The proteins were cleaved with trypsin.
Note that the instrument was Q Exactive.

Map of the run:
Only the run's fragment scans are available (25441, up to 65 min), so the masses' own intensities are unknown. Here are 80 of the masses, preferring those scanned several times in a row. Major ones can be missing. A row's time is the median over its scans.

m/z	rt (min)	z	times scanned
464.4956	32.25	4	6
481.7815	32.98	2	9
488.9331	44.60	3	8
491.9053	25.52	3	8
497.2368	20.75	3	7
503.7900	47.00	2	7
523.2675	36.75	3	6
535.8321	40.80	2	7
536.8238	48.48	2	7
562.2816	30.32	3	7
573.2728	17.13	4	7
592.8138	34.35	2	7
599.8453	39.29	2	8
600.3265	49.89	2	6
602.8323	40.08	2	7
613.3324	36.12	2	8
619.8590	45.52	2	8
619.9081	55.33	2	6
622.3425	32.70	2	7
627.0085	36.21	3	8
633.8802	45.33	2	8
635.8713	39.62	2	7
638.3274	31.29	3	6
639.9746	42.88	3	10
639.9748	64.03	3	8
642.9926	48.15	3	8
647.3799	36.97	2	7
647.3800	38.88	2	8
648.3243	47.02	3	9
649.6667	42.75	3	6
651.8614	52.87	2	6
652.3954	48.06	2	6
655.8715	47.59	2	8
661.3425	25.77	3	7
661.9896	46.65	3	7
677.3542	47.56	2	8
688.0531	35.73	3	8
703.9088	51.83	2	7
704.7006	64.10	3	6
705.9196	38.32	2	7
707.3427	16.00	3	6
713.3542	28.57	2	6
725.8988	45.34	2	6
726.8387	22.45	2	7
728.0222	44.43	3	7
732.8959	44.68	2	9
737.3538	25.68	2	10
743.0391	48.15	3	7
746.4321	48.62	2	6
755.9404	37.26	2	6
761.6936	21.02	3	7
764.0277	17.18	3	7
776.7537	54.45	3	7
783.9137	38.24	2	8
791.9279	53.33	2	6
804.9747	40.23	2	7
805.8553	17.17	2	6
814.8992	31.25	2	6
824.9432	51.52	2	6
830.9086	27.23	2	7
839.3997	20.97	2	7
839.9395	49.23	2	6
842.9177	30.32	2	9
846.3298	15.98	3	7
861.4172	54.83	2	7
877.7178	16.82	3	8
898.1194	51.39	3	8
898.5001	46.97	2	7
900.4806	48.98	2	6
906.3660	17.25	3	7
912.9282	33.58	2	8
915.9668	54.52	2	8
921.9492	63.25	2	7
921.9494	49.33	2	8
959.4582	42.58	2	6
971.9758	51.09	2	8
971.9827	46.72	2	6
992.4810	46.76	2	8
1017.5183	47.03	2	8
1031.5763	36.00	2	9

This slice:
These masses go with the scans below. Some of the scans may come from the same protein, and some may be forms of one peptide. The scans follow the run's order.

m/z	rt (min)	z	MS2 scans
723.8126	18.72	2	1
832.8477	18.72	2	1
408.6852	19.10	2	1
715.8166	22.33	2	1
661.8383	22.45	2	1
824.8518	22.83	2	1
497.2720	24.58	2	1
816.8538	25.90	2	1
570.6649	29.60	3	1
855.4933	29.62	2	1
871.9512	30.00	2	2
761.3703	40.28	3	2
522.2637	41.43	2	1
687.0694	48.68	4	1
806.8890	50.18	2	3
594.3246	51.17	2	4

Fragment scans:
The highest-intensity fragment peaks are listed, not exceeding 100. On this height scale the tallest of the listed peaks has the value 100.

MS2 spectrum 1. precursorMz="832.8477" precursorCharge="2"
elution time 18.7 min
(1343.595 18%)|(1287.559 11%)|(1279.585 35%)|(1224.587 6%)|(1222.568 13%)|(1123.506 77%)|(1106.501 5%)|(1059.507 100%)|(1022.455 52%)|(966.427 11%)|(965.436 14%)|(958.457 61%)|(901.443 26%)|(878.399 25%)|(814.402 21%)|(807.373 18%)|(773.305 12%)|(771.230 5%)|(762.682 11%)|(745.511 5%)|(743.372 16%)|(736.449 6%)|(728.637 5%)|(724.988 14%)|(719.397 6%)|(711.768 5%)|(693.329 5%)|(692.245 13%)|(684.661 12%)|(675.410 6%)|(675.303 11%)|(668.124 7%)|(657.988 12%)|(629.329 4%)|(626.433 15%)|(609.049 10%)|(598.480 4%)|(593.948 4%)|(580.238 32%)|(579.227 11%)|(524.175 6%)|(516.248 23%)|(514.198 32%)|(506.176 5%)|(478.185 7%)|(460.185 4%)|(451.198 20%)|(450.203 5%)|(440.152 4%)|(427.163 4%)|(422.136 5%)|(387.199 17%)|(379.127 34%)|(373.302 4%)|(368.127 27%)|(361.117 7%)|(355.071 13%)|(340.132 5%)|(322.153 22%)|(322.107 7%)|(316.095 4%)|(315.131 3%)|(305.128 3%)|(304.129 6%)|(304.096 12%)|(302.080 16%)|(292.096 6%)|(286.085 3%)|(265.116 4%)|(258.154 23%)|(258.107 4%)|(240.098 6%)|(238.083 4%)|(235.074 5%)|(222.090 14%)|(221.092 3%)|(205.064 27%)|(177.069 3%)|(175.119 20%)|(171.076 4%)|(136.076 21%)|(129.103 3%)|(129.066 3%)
Rank 1: SSM(ox)GYTGSANIEEM(ox)R
Conf.: 0.99
Fragment annotation:
- y(1), 175.12
- y(2), 322.15
- y(3), 451.20
- y(4), 580.24
- y(5), 693.33
- y(6), 807.37
- y(7), 878.40
- y(8), 965.44
- y(9), 1022.46
- y(10), 1123.51
- y(12), 1343.60
- b(3), 322.11
- b(4), 379.13
- y(2)-CH4SO, 258.15
- y(2)-NH3, 305.13
- y(3)-CH4SO, 387.20
- y(5)-CH4SO, 629.33
- y(5)-H2O, 675.30
- y(6)-CH4SO, 743.37
- y(7)-CH4SO, 814.40
- y(8)-CH4SO, 901.44
- y(9)-CH4SO, 958.46
- y(10)-CH4SO, 1059.51
- y(11)-CH4SO, 1222.57
- y(12)-CH4SO, 1279.59
- b(3)-CH4SO, 258.11
- b(3)-H2O, 304.10
- b(4)-CH4SO, 315.13
- b(4)-H2O, 361.12
- b(5)-H2O, 524.18
- internal-SM(ox)G, 292.10
- internal-M(ox)GY, 368.13
- immonium Y, 136.08

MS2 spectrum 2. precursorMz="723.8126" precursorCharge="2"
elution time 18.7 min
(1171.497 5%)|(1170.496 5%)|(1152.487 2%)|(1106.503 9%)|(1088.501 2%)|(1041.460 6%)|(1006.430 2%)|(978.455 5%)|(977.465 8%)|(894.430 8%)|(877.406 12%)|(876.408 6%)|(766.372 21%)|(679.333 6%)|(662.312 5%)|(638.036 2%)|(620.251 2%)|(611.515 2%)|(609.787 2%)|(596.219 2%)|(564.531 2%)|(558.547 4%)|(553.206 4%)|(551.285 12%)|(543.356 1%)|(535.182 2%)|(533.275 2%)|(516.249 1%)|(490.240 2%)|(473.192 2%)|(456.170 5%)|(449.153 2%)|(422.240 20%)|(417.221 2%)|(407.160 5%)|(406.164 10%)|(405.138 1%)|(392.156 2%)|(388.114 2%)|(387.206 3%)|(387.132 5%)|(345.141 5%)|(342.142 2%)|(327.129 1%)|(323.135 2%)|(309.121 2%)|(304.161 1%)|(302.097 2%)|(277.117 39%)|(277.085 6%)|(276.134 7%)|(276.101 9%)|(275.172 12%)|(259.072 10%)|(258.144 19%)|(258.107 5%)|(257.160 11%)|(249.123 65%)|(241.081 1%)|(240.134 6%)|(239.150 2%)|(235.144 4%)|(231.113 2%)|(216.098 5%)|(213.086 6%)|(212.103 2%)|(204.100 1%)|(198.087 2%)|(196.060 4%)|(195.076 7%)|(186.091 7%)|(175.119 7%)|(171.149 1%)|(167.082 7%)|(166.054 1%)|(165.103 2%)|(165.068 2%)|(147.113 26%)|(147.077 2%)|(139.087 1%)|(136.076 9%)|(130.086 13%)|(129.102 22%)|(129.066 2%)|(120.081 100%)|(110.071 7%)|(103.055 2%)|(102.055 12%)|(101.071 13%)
Rank 1: FEEM(ox)QSQEFQK
Conf.: 0.99
Fragment annotation:
- y(1), 147.11
- y(2), 275.17
- y(3), 422.24
- y(4), 551.29
- y(5), 679.33
- y(6), 766.37
- y(7), 894.43
- y(8), 1041.46
- y(9), 1170.50
- b(2), 277.12
- b(3), 406.16
- b(4), 553.21
- y(1)-H2O, 129.10
- y(1)-NH3, 130.09
- y(2)-H2O, 257.16
- y(2)-NH3, 258.14
- y(4)-H2O, 533.28
- y(5)-NH3, 662.31
- y(7)-H2O, 876.41
- y(7)-NH3, 877.41
- y(8)-CH4SO, 977.47
- y(9)-CH4SO, 1106.50
- y(9)-H2O, 1152.49
- b(4)-H2O, 535.18
- a(2), 249.12
- internal-QS-H2O, 198.09
- internal-QS, 216.10
- internal-QE, 258.11
- internal-EM(ox)-H2O, 259.07
- internal-M(ox)Q, 276.10
- internal-FQ, 276.13
- internal-EM(ox), 277.09
- internal-SQE-H2O, 327.13
- internal-SQE, 345.14
- immonium Q, 101.07
- immonium E, 102.06
- immonium F, 120.08
- y(9) iso1, 1171.50

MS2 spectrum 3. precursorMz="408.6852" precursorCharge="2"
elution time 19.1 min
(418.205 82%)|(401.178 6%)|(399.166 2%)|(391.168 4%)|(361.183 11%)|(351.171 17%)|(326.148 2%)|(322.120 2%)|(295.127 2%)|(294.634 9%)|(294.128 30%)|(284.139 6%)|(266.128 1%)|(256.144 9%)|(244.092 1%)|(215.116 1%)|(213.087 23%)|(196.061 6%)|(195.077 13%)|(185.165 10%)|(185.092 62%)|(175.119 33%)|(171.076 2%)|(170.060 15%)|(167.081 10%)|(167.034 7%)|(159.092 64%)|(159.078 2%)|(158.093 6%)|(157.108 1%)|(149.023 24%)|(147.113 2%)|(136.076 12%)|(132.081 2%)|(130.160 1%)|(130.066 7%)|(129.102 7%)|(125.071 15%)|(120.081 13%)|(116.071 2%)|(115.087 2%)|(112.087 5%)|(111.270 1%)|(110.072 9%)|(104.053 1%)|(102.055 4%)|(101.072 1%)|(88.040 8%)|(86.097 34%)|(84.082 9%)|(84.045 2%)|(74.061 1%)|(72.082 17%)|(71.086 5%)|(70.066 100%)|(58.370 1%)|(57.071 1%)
Rank 1: DPWGGER
Conf.: 0.95
Fragment annotation:
- y(1), 175.12
- y(3), 361.18
- y(4), 418.21
- y(6)++, 351.17
- b(2), 213.09
- b(3), 399.17
- y(1)-H2O, 157.11
- y(1)-NH3, 158.09
- y(4)-NH3, 401.18
- b(2)-H2O, 195.08
- a(1), 88.04
- a(2), 185.09
- internal-GGE, 244.09
- internal-PW-CO, 256.14
- internal-PW, 284.14
- immonium P, 70.07
- immonium E-H2O, 84.05
- immonium E, 102.06
- immonium R-NH3, 112.09
- immonium W, 159.09

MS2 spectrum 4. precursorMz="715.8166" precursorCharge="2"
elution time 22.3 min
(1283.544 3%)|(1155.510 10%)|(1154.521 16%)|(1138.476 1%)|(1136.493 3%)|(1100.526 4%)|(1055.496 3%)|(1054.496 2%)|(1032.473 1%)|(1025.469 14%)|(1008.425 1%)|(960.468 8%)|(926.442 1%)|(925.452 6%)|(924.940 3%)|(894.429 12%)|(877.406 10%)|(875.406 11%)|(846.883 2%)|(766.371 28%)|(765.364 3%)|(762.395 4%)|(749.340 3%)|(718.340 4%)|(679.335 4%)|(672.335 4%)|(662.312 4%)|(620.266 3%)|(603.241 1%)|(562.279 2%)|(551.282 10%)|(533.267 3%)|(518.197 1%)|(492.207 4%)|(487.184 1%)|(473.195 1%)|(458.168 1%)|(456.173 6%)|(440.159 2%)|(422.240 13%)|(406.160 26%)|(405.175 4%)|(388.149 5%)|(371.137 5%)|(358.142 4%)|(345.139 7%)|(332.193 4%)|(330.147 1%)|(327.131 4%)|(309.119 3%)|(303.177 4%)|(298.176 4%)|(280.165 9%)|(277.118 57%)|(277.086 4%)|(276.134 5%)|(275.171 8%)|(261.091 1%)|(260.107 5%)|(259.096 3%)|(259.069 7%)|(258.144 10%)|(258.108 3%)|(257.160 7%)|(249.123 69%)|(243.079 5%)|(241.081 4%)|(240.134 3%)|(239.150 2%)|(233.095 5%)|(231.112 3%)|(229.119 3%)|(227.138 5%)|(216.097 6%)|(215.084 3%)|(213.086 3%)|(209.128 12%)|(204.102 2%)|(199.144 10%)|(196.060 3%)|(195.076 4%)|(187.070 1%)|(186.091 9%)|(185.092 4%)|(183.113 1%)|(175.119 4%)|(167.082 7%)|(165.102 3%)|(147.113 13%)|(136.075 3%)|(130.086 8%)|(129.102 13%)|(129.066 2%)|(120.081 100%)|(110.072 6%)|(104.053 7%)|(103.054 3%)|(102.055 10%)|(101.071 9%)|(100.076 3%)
Against scan 2, the neutral mass is about 15.99 Da lighter. Shared peaks include scan 2's b(3), y(1), y(2), y(3), y(4), y(5), y(6) and y(7). Moved by the same mass: scan 2's y(8) to 1025.47, y(9) to 1154.52.
Rank 1: FEEMQSQEFQK
Conf.: 0.99
Fragment annotation:
- y(1), 147.11
- y(2), 275.17
- y(3), 422.24
- y(4), 551.28
- y(5), 679.34
- y(6), 766.37
- y(7), 894.43
- y(8), 1025.47
- y(9), 1154.52
- y(10), 1283.54
- b(2), 277.12
- b(3), 406.16
- y(1)-H2O, 129.10
- y(1)-NH3, 130.09
- y(2)-H2O, 257.16
- y(2)-NH3, 258.14
- y(4)-H2O, 533.27
- y(5)-NH3, 662.31
- y(6)-NH3, 749.34
- y(7)-NH3, 877.41
- y(9)-H2O, 1136.49
- b(3)-H2O, 388.15
- a(2), 249.12
- internal-QS, 216.10
- internal-EM-CO, 233.10
- internal-EM-H2O, 243.08
- internal-QE, 258.11
- internal-MQ, 260.11
- internal-EM, 261.09
- internal-FQ, 276.13
- internal-SQE-H2O, 327.13
- internal-SQE, 345.14
- internal-QEF, 405.18
- internal-QSQE, 473.20
- internal-SQEF, 492.21
- immonium Q, 101.07
- immonium E, 102.06
- immonium M, 104.05
- immonium F, 120.08
Another precursor seems to contribute: EM(ox)VEYSLTEGQK/2 at m/z 715.33, with b(2) 277.09, y(3) 332.19, y(5) 562.28, y(7) 762.40, y(9) 1054.50

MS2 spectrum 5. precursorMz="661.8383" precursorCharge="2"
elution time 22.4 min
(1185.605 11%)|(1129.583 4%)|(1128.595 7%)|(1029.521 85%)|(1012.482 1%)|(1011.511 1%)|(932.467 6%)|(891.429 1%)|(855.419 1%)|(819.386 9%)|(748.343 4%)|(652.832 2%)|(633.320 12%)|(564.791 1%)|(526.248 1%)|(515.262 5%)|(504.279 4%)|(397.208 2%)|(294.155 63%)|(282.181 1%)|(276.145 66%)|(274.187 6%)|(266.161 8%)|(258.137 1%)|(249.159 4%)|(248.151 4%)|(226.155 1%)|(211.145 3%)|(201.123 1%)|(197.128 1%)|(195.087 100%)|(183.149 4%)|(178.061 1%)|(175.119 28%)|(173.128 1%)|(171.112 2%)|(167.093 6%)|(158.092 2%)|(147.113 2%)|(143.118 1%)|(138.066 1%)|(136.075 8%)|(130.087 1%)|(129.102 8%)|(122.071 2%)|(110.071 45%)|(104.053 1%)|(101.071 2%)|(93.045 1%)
Rank 1: HGVPLADETLDR
Conf.: 0.99
Fragment annotation:
- y(1), 175.12
- y(4), 504.28
- y(5), 633.32
- y(6), 748.34
- y(8), 932.47
- y(9), 1029.52
- y(9)++, 515.26
- y(10), 1128.60
- y(10)++, 564.79
- y(11), 1185.61
- b(2), 195.09
- b(3), 294.16
- b(8), 819.39
- y(1)-NH3, 158.09
- y(9)-H2O, 1011.51
- y(9)-NH3, 1012.48
- b(3)-H2O, 276.15
- a(2), 167.09
- a(3), 266.16
- precursor-H2O++, 652.83
- internal-PL-CO, 183.15
- internal-VP, 197.13
- internal-PL, 211.15
- internal-PLA, 282.18
- internal-PLAD, 397.21
- internal-PLADE, 526.25
- immonium H, 110.07

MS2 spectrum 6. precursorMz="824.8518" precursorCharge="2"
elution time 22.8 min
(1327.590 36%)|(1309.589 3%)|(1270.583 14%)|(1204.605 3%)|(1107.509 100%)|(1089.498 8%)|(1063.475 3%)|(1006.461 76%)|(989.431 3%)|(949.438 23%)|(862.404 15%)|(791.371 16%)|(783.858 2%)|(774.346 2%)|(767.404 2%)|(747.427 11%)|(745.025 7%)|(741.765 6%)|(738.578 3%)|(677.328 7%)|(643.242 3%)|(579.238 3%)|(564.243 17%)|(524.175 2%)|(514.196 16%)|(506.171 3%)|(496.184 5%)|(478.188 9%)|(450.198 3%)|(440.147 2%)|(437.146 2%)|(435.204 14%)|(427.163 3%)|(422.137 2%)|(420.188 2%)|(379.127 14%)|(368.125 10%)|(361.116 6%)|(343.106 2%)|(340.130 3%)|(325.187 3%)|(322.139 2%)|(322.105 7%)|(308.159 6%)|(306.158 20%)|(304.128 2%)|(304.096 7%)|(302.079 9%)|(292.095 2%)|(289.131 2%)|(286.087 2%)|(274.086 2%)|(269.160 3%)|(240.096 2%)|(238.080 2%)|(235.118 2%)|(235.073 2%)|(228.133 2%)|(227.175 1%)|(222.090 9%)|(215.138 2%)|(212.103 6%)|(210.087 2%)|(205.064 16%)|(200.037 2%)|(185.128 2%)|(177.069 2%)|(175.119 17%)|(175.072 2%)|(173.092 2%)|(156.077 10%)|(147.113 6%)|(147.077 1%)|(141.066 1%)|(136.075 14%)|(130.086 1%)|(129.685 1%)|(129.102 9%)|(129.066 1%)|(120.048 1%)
Compared with scan 1, this peptide measures about 15.99 Da lighter. Shared peaks include scan 1's b(3), b(4) and y(1). Shifted by that mass: that scan's y(2) to 306.16, y(3) to 435.20, y(4) to 564.24, y(5) to 677.33, y(6) to 791.37.
Rank 1: SSM(ox)GYTGSANIEEMR
Conf.: 0.99
Fragment annotation:
- y(1), 175.12
- y(2), 306.16
- y(3), 435.20
- y(4), 564.24
- y(5), 677.33
- y(6), 791.37
- y(7), 862.40
- y(8), 949.44
- y(9), 1006.46
- y(10), 1107.51
- y(11), 1270.58
- y(12), 1327.59
- b(2), 175.07
- b(3), 322.11
- b(4), 379.13
- b(6), 643.24
- y(2)-NH3, 289.13
- y(6)-NH3, 774.35
- y(9)-NH3, 989.43
- y(10)-H2O, 1089.50
- y(12)-H2O, 1309.59
- b(3)-H2O, 304.10
- b(4)-H2O, 361.12
- b(5)-H2O, 524.18
- b(6)-CH4SO, 579.24
- a(2), 147.08
- internal-M(ox)G-CO, 177.07
- internal-M(ox)G, 205.06
- internal-NI, 228.13
- internal-SM(ox), 235.07
- internal-SM(ox)G-H2O, 274.09
- internal-SM(ox)G, 292.10
- internal-GYT-H2O, 304.13
- internal-GYT, 322.14
- internal-M(ox)GY, 368.13
- immonium Y, 136.08

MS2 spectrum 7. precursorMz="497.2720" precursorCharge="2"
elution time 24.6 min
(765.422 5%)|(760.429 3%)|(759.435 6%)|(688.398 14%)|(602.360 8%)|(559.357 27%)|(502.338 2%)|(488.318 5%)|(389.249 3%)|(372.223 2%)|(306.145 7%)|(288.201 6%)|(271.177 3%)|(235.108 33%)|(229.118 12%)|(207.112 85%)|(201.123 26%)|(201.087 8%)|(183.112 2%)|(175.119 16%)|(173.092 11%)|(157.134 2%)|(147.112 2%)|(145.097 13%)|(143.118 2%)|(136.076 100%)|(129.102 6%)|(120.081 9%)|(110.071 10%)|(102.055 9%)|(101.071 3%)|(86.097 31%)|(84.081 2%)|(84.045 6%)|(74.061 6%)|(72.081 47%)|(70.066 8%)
Rank 1: AYAEGLTLR
Conf.: 0.99
Fragment annotation:
- y(1), 175.12
- y(2), 288.20
- y(3), 389.25
- y(4), 502.34
- y(5), 559.36
- y(6), 688.40
- y(7), 759.44
- b(2), 235.11
- b(3), 306.15
- y(2)-NH3, 271.18
- y(3)-NH3, 372.22
- a(2), 207.11
- internal-AE-CO, 173.09
- internal-AE, 201.09
- immonium T, 74.06
- immonium E-H2O, 84.05
- immonium L/I, 86.10
- immonium E, 102.06
- immonium Y, 136.08

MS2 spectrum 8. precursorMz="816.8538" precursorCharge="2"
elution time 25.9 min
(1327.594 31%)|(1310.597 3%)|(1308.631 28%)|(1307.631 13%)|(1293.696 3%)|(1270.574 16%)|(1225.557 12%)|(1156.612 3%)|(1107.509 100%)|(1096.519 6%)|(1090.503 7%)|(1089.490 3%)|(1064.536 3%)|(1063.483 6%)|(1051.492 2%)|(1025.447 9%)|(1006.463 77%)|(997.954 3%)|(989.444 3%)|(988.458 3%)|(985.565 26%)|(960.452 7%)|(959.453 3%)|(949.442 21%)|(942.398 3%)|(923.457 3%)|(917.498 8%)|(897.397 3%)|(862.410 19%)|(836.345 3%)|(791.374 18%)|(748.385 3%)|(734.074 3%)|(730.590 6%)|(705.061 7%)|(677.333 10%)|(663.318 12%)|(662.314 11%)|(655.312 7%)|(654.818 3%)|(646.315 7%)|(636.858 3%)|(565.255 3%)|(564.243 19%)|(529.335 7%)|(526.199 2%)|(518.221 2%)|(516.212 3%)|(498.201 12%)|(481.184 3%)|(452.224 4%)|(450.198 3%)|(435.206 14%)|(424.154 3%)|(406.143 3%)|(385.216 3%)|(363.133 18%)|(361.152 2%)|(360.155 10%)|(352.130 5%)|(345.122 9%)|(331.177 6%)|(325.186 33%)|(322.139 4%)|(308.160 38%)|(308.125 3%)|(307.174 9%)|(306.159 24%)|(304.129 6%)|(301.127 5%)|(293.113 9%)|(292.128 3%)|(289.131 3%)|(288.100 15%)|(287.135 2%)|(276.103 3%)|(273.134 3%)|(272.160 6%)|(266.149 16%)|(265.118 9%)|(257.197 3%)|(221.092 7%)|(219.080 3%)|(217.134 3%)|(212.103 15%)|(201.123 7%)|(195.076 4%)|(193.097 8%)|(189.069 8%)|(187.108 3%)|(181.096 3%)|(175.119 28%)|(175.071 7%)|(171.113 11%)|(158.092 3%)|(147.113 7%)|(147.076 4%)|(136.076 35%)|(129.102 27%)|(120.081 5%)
Compared with scan 6, this peptide measures about 16.00 Da lighter. Recurring here: that scan's y(5), y(6), y(7), y(8), y(9), y(10), y(11) and y(12). Shifted by that mass: scan 6's b(4) to 363.13.
Rank 1: SSMGYTGSANIEEMR
Conf.: 0.99
Fragment annotation:
- y(1), 175.12
- y(2), 306.16
- y(3), 435.21
- y(4), 564.24
- y(5), 677.33
- y(6), 791.37
- y(7), 862.41
- y(8), 949.44
- y(9), 1006.46
- y(10), 1107.51
- y(11), 1270.57
- y(12), 1327.59
- b(2), 175.07
- b(4), 363.13
- b(5), 526.20
- y(1)-NH3, 158.09
- y(2)-NH3, 289.13
- y(9)-H2O, 988.46
- y(9)-NH3, 989.44
- y(10)-H2O, 1089.49
- b(3)-H2O, 288.10
- b(4)-H2O, 345.12
- a(2), 147.08
- a(5), 498.20
- internal-MG, 189.07
- internal-GY-CO, 193.10
- internal-SM, 219.08
- internal-GY, 221.09
- internal-YT, 265.12
- internal-SMG, 276.10
- internal-GYT-H2O, 304.13
- internal-GYT, 322.14
- internal-MGY, 352.13
- immonium Y, 136.08

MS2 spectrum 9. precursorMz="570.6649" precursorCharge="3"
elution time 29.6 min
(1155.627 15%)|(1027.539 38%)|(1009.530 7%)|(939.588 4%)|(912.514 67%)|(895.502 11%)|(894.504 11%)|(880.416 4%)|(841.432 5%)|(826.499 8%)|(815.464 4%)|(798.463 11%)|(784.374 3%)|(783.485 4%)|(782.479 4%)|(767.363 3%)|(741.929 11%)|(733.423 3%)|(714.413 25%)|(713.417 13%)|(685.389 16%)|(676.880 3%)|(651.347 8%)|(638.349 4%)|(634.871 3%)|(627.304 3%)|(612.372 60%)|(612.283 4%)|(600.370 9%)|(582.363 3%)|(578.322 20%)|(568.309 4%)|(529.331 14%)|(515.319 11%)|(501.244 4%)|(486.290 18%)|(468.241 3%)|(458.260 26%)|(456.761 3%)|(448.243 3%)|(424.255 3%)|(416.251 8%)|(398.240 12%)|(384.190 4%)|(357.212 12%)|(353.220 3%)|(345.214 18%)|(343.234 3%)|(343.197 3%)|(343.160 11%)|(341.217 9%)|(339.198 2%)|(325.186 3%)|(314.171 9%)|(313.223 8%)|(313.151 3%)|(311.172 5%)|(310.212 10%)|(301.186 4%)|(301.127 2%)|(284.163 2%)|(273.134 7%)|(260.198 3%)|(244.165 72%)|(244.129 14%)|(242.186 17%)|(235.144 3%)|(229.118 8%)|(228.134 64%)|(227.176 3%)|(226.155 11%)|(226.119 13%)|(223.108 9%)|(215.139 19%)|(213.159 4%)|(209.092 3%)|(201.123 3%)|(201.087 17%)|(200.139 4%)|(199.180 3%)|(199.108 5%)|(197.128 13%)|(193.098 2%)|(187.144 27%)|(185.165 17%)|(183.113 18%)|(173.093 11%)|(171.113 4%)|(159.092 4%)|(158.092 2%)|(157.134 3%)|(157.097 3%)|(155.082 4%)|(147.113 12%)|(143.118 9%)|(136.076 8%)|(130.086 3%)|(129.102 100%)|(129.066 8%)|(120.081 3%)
Rank 1: AGVITLKDPTNALATPK
Conf.: 0.99
Fragment annotation:
- y(1), 147.11
- y(2), 244.17
- y(3), 345.21
- y(4), 416.25
- y(5), 529.33
- y(6), 600.37
- y(7), 714.41
- y(8), 815.46
- y(9), 912.51
- y(9)++, 456.76
- y(10), 1027.54
- y(11), 1155.63
- y(11)++, 578.32
- y(13)++, 685.39
- y(14)++, 741.93
- b(2), 129.07
- b(3), 228.13
- b(4), 341.22
- b(8), 798.46
- y(1)-H2O, 129.10
- y(1)-NH3, 130.09
- y(2)-H2O, 226.16
- y(4)-H2O, 398.24
- y(6)-H2O, 582.36
- y(9)-H2O, 894.50
- y(9)-NH3++, 448.24
- y(10)-H2O, 1009.53
- y(13)-NH3++, 676.88
- y(14)-NH3++, 733.42
- b(5)-H2O, 424.26
- a(3), 200.14
- a(4), 313.22
- internal-AT-H2O, 155.08
- internal-GV, 157.10
- internal-PT-CO, 171.11
- internal-AT, 173.09
- internal-VI-CO, 185.17
- internal-IT-CO, 187.14
- internal-IT-H2O, 197.13
- internal-PT, 199.11
- internal-VI, 213.16
- internal-IT, 215.14
- internal-LK, 242.19
- internal-KD, 244.13
- internal-PTN, 313.15
- internal-TLK, 343.23
- internal-LKD, 357.21
- internal-PTNA, 384.19
- internal-TLKD, 458.26
- internal-PTNALA, 568.31
- y(9)-H2O iso1, 895.50

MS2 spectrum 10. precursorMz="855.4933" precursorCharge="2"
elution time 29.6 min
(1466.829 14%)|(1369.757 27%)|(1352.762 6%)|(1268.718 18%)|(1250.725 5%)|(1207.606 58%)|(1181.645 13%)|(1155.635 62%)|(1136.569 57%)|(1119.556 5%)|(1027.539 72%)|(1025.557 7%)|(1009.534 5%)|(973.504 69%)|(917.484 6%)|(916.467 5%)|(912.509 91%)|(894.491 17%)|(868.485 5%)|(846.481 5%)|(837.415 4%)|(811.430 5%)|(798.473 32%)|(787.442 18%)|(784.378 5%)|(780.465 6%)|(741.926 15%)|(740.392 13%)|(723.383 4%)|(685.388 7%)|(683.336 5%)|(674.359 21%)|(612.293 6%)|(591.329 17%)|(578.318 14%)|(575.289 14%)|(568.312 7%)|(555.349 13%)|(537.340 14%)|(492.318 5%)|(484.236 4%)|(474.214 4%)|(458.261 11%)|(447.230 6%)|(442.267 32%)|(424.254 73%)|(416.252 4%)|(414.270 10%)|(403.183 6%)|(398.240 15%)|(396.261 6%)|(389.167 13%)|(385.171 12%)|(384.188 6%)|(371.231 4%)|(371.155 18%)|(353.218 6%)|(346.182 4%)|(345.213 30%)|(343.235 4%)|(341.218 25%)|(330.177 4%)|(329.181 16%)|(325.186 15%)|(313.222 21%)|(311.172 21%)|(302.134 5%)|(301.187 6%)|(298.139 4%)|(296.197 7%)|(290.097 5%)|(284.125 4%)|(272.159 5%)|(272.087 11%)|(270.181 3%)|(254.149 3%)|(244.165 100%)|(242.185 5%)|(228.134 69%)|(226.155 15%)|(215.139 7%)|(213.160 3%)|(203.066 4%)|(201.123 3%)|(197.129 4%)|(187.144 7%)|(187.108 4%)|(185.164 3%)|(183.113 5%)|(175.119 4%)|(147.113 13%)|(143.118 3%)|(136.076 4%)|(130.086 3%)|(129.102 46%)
The same neutral mass as scan 9, at another charge and at about the same time. Shared peaks include scan 9's y(3), y(4), y(9), y(10), y(11), y(11)++, y(13)++ and y(14)++.
Rank 1: AGVITLKDPTNALATPK
Conf.: 0.99
Fragment annotation:
- y(1), 147.11
- y(2), 244.17
- y(3), 345.21
- y(4), 416.25
- y(9), 912.51
- y(10), 1027.54
- y(11), 1155.64
- y(11)++, 578.32
- y(12), 1268.72
- y(13), 1369.76
- y(13)++, 685.39
- y(14)++, 741.93
- b(3), 228.13
- b(4), 341.22
- b(5), 442.27
- b(6), 555.35
- b(8), 798.47
- b(12), 1181.65
- b(12)++, 591.33
- b(15), 1466.83
- y(1)-H2O, 129.10
- y(1)-NH3, 130.09
- y(2)-H2O, 226.16
- y(4)-H2O, 398.24
- y(10)-H2O, 1009.53
- b(5)-H2O, 424.25
- b(6)-H2O, 537.34
- b(8)-H2O, 780.47
- a(4), 313.22
- a(5), 414.27
- precursor-H2O++, 846.48
- internal-VI-CO, 185.16
- internal-IT-CO, 187.14
- internal-IT-H2O, 197.13
- internal-VI, 213.16
- internal-IT, 215.14
- internal-LK, 242.19
- internal-GVI, 270.18
- internal-TLK, 343.24
- internal-GVIT, 371.23
- internal-PTNA, 384.19
- internal-TLKD, 458.26
- internal-PTNALA, 568.31

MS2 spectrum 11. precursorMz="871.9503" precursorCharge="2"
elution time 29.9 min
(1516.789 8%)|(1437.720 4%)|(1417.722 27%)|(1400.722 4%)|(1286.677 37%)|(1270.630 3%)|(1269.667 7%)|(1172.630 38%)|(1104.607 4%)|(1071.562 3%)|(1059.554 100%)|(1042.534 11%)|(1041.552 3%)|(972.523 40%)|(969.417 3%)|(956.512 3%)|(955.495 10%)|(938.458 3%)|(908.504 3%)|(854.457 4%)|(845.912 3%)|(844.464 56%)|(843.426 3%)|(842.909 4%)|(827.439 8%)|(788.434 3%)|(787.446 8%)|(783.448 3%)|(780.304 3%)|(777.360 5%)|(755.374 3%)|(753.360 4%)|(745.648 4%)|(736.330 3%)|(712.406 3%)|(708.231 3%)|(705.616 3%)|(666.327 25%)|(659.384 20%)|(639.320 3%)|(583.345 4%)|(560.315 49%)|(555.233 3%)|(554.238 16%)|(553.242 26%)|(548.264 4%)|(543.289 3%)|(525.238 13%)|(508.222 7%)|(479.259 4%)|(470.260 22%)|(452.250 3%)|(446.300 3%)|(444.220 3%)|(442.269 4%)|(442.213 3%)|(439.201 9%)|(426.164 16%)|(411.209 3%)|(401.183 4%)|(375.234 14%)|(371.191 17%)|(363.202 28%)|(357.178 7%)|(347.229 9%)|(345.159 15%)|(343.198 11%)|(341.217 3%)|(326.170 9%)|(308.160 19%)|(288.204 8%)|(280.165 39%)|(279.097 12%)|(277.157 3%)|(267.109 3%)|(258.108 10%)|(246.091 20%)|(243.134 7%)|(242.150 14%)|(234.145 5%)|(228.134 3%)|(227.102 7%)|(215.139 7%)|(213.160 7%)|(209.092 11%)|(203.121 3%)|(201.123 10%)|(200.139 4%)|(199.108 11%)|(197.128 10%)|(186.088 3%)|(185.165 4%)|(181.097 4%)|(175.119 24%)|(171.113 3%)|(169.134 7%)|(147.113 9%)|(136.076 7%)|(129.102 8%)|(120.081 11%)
Rank 1: EPVMNLSQGQVGQSLR
Conf.: 0.99
Fragment annotation:
- y(1), 175.12
- y(2), 288.20
- y(3), 375.23
- y(5), 560.32
- y(6), 659.38
- y(7), 787.45
- y(8), 844.46
- y(9), 972.52
- y(10), 1059.55
- y(11), 1172.63
- y(12), 1286.68
- y(13), 1417.72
- y(14), 1516.79
- b(2), 227.10
- b(3), 326.17
- y(5)-NH3, 543.29
- y(8)-NH3, 827.44
- y(9)-NH3, 955.50
- y(10)-H2O, 1041.55
- y(10)-NH3, 1042.53
- b(2)-H2O, 209.09
- b(3)-H2O, 308.16
- b(4)-H2O, 439.20
- b(5)-H2O, 553.24
- b(6)-H2O, 666.33
- b(7)-H2O, 753.36
- a(2), 199.11
- internal-PV-CO, 169.13
- internal-QG, 186.09
- internal-PV, 197.13
- internal-NL-CO, 200.14
- internal-LS, 201.12
- internal-NL, 228.13
- internal-MN, 246.09
- internal-VMN, 345.16
- internal-PVMN, 442.21

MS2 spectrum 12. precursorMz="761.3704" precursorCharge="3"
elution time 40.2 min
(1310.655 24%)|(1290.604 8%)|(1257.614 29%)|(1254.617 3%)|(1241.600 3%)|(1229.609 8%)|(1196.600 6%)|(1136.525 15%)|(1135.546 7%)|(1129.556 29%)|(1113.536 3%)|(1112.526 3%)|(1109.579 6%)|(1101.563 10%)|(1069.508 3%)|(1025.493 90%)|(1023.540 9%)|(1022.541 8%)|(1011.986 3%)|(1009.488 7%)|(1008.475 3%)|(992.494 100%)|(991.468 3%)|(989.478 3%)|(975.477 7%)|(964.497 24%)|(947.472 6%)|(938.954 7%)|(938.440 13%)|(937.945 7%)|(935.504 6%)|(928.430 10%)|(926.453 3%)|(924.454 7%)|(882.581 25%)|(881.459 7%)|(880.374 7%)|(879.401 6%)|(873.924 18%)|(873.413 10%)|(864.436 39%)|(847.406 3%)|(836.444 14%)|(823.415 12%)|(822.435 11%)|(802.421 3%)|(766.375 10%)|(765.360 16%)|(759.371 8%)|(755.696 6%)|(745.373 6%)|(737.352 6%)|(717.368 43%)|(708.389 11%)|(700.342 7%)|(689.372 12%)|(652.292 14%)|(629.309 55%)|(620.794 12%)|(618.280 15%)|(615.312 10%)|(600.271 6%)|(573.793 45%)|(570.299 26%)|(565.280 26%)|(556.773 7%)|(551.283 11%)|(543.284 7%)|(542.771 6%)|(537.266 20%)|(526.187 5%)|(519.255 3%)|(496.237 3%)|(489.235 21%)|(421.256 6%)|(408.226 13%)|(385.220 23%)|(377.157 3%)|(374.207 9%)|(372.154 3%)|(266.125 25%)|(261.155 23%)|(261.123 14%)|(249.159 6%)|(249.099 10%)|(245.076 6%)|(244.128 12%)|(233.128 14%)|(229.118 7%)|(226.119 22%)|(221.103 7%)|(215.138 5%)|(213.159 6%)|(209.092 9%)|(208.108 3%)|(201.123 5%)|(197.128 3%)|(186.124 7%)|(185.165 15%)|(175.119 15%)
Rank 1: RLDANFFQHQPYLDEFNK
Conf.: 0.99
Fragment annotation:
- y(2), 261.16
- y(3), 408.23
- y(4), 537.27
- y(5), 652.29
- y(8), 1025.49
- y(10), 1290.60
- b(3), 385.22
- b(5), 570.30
- b(6), 717.37
- b(7), 864.44
- b(8), 992.49
- b(9), 1129.56
- b(9)++, 565.28
- b(10), 1257.61
- b(10)++, 629.31
- b(12)++, 759.37
- b(15)++, 937.95
- y(2)-NH3, 244.13
- y(4)-H2O, 519.26
- y(8)-NH3, 1008.48
- y(9)-H2O, 1135.55
- y(9)-NH3, 1136.53
- b(6)-NH3, 700.34
- b(7)-NH3, 847.41
- b(8)-NH3, 975.48
- b(9)-NH3, 1112.53
- b(10)-NH3++, 620.79
- a(6), 689.37
- a(7), 836.44
- a(8), 964.50
- a(9), 1101.56
- a(10), 1229.61
- precursor-NH3+++, 755.70
- internal-LD-CO, 201.12
- internal-QP, 226.12
- internal-LD, 229.12
- internal-PY-CO, 233.13
- internal-DE, 245.08
- internal-PY, 261.12
- internal-QH, 266.13
- internal-PYL, 374.21
- internal-PYLD, 489.24
- internal-PYLDE, 618.28
- b(15)++ iso1, 938.44
- b(9)-NH3 iso1, 1113.54

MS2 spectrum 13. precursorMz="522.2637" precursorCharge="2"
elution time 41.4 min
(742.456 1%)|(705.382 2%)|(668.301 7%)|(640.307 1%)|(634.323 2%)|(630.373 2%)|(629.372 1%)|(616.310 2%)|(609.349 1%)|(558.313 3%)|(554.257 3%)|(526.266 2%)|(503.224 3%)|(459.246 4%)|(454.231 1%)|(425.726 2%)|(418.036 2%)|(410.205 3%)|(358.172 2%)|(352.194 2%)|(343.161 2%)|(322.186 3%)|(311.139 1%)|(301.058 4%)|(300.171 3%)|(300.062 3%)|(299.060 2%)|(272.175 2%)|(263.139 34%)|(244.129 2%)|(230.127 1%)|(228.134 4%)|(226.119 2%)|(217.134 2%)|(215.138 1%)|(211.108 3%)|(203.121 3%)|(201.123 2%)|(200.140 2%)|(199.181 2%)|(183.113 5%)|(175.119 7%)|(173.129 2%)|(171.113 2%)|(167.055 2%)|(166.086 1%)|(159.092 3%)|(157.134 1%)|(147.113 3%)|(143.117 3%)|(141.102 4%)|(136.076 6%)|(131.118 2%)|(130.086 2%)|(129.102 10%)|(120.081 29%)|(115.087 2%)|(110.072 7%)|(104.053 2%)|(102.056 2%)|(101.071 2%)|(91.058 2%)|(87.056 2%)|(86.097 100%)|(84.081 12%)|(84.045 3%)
Rank 1: INDKYFPF
Conf.: 0.90
Fragment annotation:
- y(1), 166.09
- y(2), 263.14
- y(3), 410.21
- b(2), 228.13
- b(3), 343.16
- b(5), 634.32
- b(2)-NH3, 211.11
- b(4)-NH3, 454.23
- b(5)-H2O, 616.31
- a(2), 200.14
- internal-DK, 244.13
- internal-YF, 311.14
- internal-NDK, 358.17
- internal-DKYF, 554.26
- immonium K-NH3, 84.08
- immonium L/I, 86.10
- immonium N, 87.06
- immonium F, 120.08
- immonium Y, 136.08

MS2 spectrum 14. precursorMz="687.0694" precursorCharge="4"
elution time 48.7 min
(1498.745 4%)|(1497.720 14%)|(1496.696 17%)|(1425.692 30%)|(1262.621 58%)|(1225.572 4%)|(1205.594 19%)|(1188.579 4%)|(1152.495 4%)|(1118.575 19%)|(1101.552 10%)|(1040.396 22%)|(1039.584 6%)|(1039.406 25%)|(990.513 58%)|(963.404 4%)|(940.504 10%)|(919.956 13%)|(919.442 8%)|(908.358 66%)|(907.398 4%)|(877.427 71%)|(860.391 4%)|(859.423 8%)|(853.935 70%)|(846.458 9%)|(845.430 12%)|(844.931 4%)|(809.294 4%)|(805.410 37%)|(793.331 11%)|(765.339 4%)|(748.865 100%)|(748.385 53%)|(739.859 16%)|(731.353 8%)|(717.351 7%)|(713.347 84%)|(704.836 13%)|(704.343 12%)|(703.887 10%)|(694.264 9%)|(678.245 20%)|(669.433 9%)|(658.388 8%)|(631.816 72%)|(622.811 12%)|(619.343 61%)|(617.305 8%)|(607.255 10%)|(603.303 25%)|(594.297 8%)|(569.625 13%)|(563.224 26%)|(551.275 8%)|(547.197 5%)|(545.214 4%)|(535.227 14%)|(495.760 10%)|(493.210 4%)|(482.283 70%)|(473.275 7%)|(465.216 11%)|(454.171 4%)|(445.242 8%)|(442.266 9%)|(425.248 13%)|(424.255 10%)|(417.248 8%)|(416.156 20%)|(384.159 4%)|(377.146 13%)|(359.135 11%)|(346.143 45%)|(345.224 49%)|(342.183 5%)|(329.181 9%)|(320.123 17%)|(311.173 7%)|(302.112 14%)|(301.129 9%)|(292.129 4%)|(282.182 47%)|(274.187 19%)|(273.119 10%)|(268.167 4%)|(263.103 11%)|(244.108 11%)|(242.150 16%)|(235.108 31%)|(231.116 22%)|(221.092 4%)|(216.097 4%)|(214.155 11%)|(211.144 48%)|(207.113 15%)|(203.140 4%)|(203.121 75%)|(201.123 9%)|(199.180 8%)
Rank 1: MVDFGGWDMPLAYGSQLEEHHAVR
Conf.: 0.99
Fragment annotation:
- y(2), 274.19
- y(3), 345.22
- y(4), 482.28
- y(5), 619.34
- y(6), 748.39
- y(7), 877.43
- y(8), 990.51
- y(8)++, 495.76
- y(9), 1118.58
- y(10), 1205.59
- y(10)++, 603.30
- y(11), 1262.62
- y(11)++, 631.82
- y(12), 1425.69
- y(12)++, 713.35
- y(13)++, 748.87
- y(14)++, 805.41
- y(15)++, 853.94
- y(15)+++, 569.63
- b(2), 231.12
- b(3), 346.14
- b(4), 493.21
- b(6), 607.26
- b(7), 793.33
- b(8), 908.36
- b(9), 1039.41
- y(6)-NH3, 731.35
- y(7)-H2O, 859.42
- y(9)-NH3, 1101.55
- y(9)-NH3++, 551.28
- y(10)-NH3, 1188.58
- y(10)-H2O++, 594.30
- y(11)-H2O++, 622.81
- y(12)-H2O++, 704.34
- y(12)-NH3++, 704.84
- y(13)-H2O++, 739.86
- y(15)-H2O++, 844.93
- a(2), 203.12
- a(4), 465.22
- a(7), 765.34
- internal-AY-CO, 207.11
- internal-PL, 211.14
- internal-QL-CO, 214.16
- internal-SQ, 216.10
- internal-YG, 221.09
- internal-AY, 235.11
- internal-QL, 242.15
- internal-GW, 244.11
- internal-DF, 263.10
- internal-GSQ, 273.12
- internal-PLA, 282.18
- internal-AYG, 292.13
- internal-GGW, 301.13
- internal-WD, 302.11
- internal-SQL-H2O, 311.17
- internal-DFG, 320.12
- internal-SQL, 329.18
- internal-MPL, 342.18
- internal-GWD, 359.14
- internal-DFGG, 377.15
- internal-GGWD, 416.16
- internal-PLAY, 445.24

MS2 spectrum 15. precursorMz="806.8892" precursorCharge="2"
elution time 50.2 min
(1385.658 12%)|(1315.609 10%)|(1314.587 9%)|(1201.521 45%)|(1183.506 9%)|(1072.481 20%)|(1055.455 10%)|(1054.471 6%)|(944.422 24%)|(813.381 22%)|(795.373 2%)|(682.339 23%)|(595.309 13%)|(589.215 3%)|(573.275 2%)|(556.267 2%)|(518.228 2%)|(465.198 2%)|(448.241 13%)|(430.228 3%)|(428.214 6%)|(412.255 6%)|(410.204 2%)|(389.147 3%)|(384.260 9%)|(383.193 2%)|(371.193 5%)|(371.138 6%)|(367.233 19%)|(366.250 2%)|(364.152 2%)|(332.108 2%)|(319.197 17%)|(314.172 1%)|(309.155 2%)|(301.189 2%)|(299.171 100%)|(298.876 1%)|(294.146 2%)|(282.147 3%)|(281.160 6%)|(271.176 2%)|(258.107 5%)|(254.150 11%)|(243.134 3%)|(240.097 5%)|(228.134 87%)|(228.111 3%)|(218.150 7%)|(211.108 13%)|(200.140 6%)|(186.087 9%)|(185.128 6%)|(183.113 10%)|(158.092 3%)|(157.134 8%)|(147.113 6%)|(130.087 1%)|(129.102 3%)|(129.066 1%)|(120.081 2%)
Rank 1: LNAIEQMMSFETAK
Conf.: 0.99
Fragment annotation:
- y(1), 147.11
- y(2), 218.15
- y(3), 319.20
- y(4), 448.24
- y(5), 595.31
- y(6), 682.34
- y(7), 813.38
- y(8), 944.42
- y(9), 1072.48
- y(10), 1201.52
- b(2), 228.13
- b(3), 299.17
- b(4), 412.26
- y(1)-H2O, 129.10
- y(1)-NH3, 130.09
- y(3)-H2O, 301.19
- y(4)-H2O, 430.23
- y(7)-H2O, 795.37
- y(9)-H2O, 1054.47
- y(9)-NH3, 1055.46
- y(10)-H2O, 1183.51
- b(2)-NH3, 211.11
- b(3)-H2O, 281.16
- b(3)-NH3, 282.15
- a(2), 200.14
- a(3), 271.18
- a(4), 384.26
- internal-AI-CO, 157.13
- internal-NA-CO, 158.09
- internal-AI, 185.13
- internal-NA, 186.09
- internal-EQ-H2O, 240.10
- internal-IE, 243.13
- internal-EQ, 258.11
- internal-AIE, 314.17
- internal-SFE, 364.15
- internal-EQM-H2O, 371.14
- internal-IEQ, 371.19
- internal-EQM, 389.15
- internal-NAIE, 428.21
- internal-SFET, 465.20
- immonium F, 120.08

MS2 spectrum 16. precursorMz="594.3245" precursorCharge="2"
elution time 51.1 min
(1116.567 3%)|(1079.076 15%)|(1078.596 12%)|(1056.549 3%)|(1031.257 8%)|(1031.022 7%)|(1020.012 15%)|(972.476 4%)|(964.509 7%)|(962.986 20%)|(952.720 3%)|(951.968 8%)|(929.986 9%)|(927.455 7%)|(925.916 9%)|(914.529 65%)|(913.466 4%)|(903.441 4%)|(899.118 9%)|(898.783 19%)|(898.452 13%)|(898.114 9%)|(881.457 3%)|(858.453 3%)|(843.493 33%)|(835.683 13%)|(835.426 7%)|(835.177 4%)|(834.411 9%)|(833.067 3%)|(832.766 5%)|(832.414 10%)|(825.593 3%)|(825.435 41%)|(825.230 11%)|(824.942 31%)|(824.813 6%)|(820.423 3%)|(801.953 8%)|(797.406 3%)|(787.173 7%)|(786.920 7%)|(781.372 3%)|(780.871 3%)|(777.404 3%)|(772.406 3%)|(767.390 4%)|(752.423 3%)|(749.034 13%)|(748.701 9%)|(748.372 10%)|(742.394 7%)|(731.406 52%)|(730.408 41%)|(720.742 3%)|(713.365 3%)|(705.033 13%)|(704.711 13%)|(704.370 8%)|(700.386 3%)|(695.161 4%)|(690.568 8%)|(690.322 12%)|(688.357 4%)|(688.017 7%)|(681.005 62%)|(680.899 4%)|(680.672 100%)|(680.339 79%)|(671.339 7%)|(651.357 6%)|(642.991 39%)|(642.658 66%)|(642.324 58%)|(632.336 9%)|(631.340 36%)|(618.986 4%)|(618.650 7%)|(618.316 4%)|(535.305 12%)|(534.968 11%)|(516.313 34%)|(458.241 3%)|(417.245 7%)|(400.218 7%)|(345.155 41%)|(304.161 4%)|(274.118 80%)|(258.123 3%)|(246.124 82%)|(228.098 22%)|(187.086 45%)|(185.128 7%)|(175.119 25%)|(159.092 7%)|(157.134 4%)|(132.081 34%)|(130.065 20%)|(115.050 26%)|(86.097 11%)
Rank 1: SWALVDVLER
Conf.: 0.99
Fragment annotation:
- y(1), 175.12
- y(2), 304.16
- y(3), 417.25
- y(4), 516.31
- y(5), 631.34
- y(6), 730.41
- y(7), 843.49
- y(8), 914.53
- b(2), 274.12
- b(3), 345.16
- b(4), 458.24
- y(3)-NH3, 400.22
- a(2), 246.12
- immonium L/I, 86.10
- immonium W, 159.09

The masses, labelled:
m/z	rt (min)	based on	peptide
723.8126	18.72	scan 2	FEEM(ox)QSQEFQK
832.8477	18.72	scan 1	SSM(ox)GYTGSANIEEM(ox)R
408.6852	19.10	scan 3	DPWGGER
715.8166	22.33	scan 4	FEEMQSQEFQK
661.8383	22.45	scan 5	HGVPLADETLDR
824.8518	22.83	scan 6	SSM(ox)GYTGSANIEEMR
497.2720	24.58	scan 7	AYAEGLTLR
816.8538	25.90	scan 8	SSMGYTGSANIEEMR
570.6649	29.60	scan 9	AGVITLKDPTNALATPK
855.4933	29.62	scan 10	AGVITLKDPTNALATPK
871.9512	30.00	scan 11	EPVMNLSQGQVGQSLR
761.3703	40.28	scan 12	RLDANFFQHQPYLDEFNK
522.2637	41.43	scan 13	INDKYFPF
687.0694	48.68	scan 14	MVDFGGWDMPLAYGSQLEEHHAVR
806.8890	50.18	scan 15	LNAIEQMMSFETAK
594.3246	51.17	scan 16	SWALVDVLER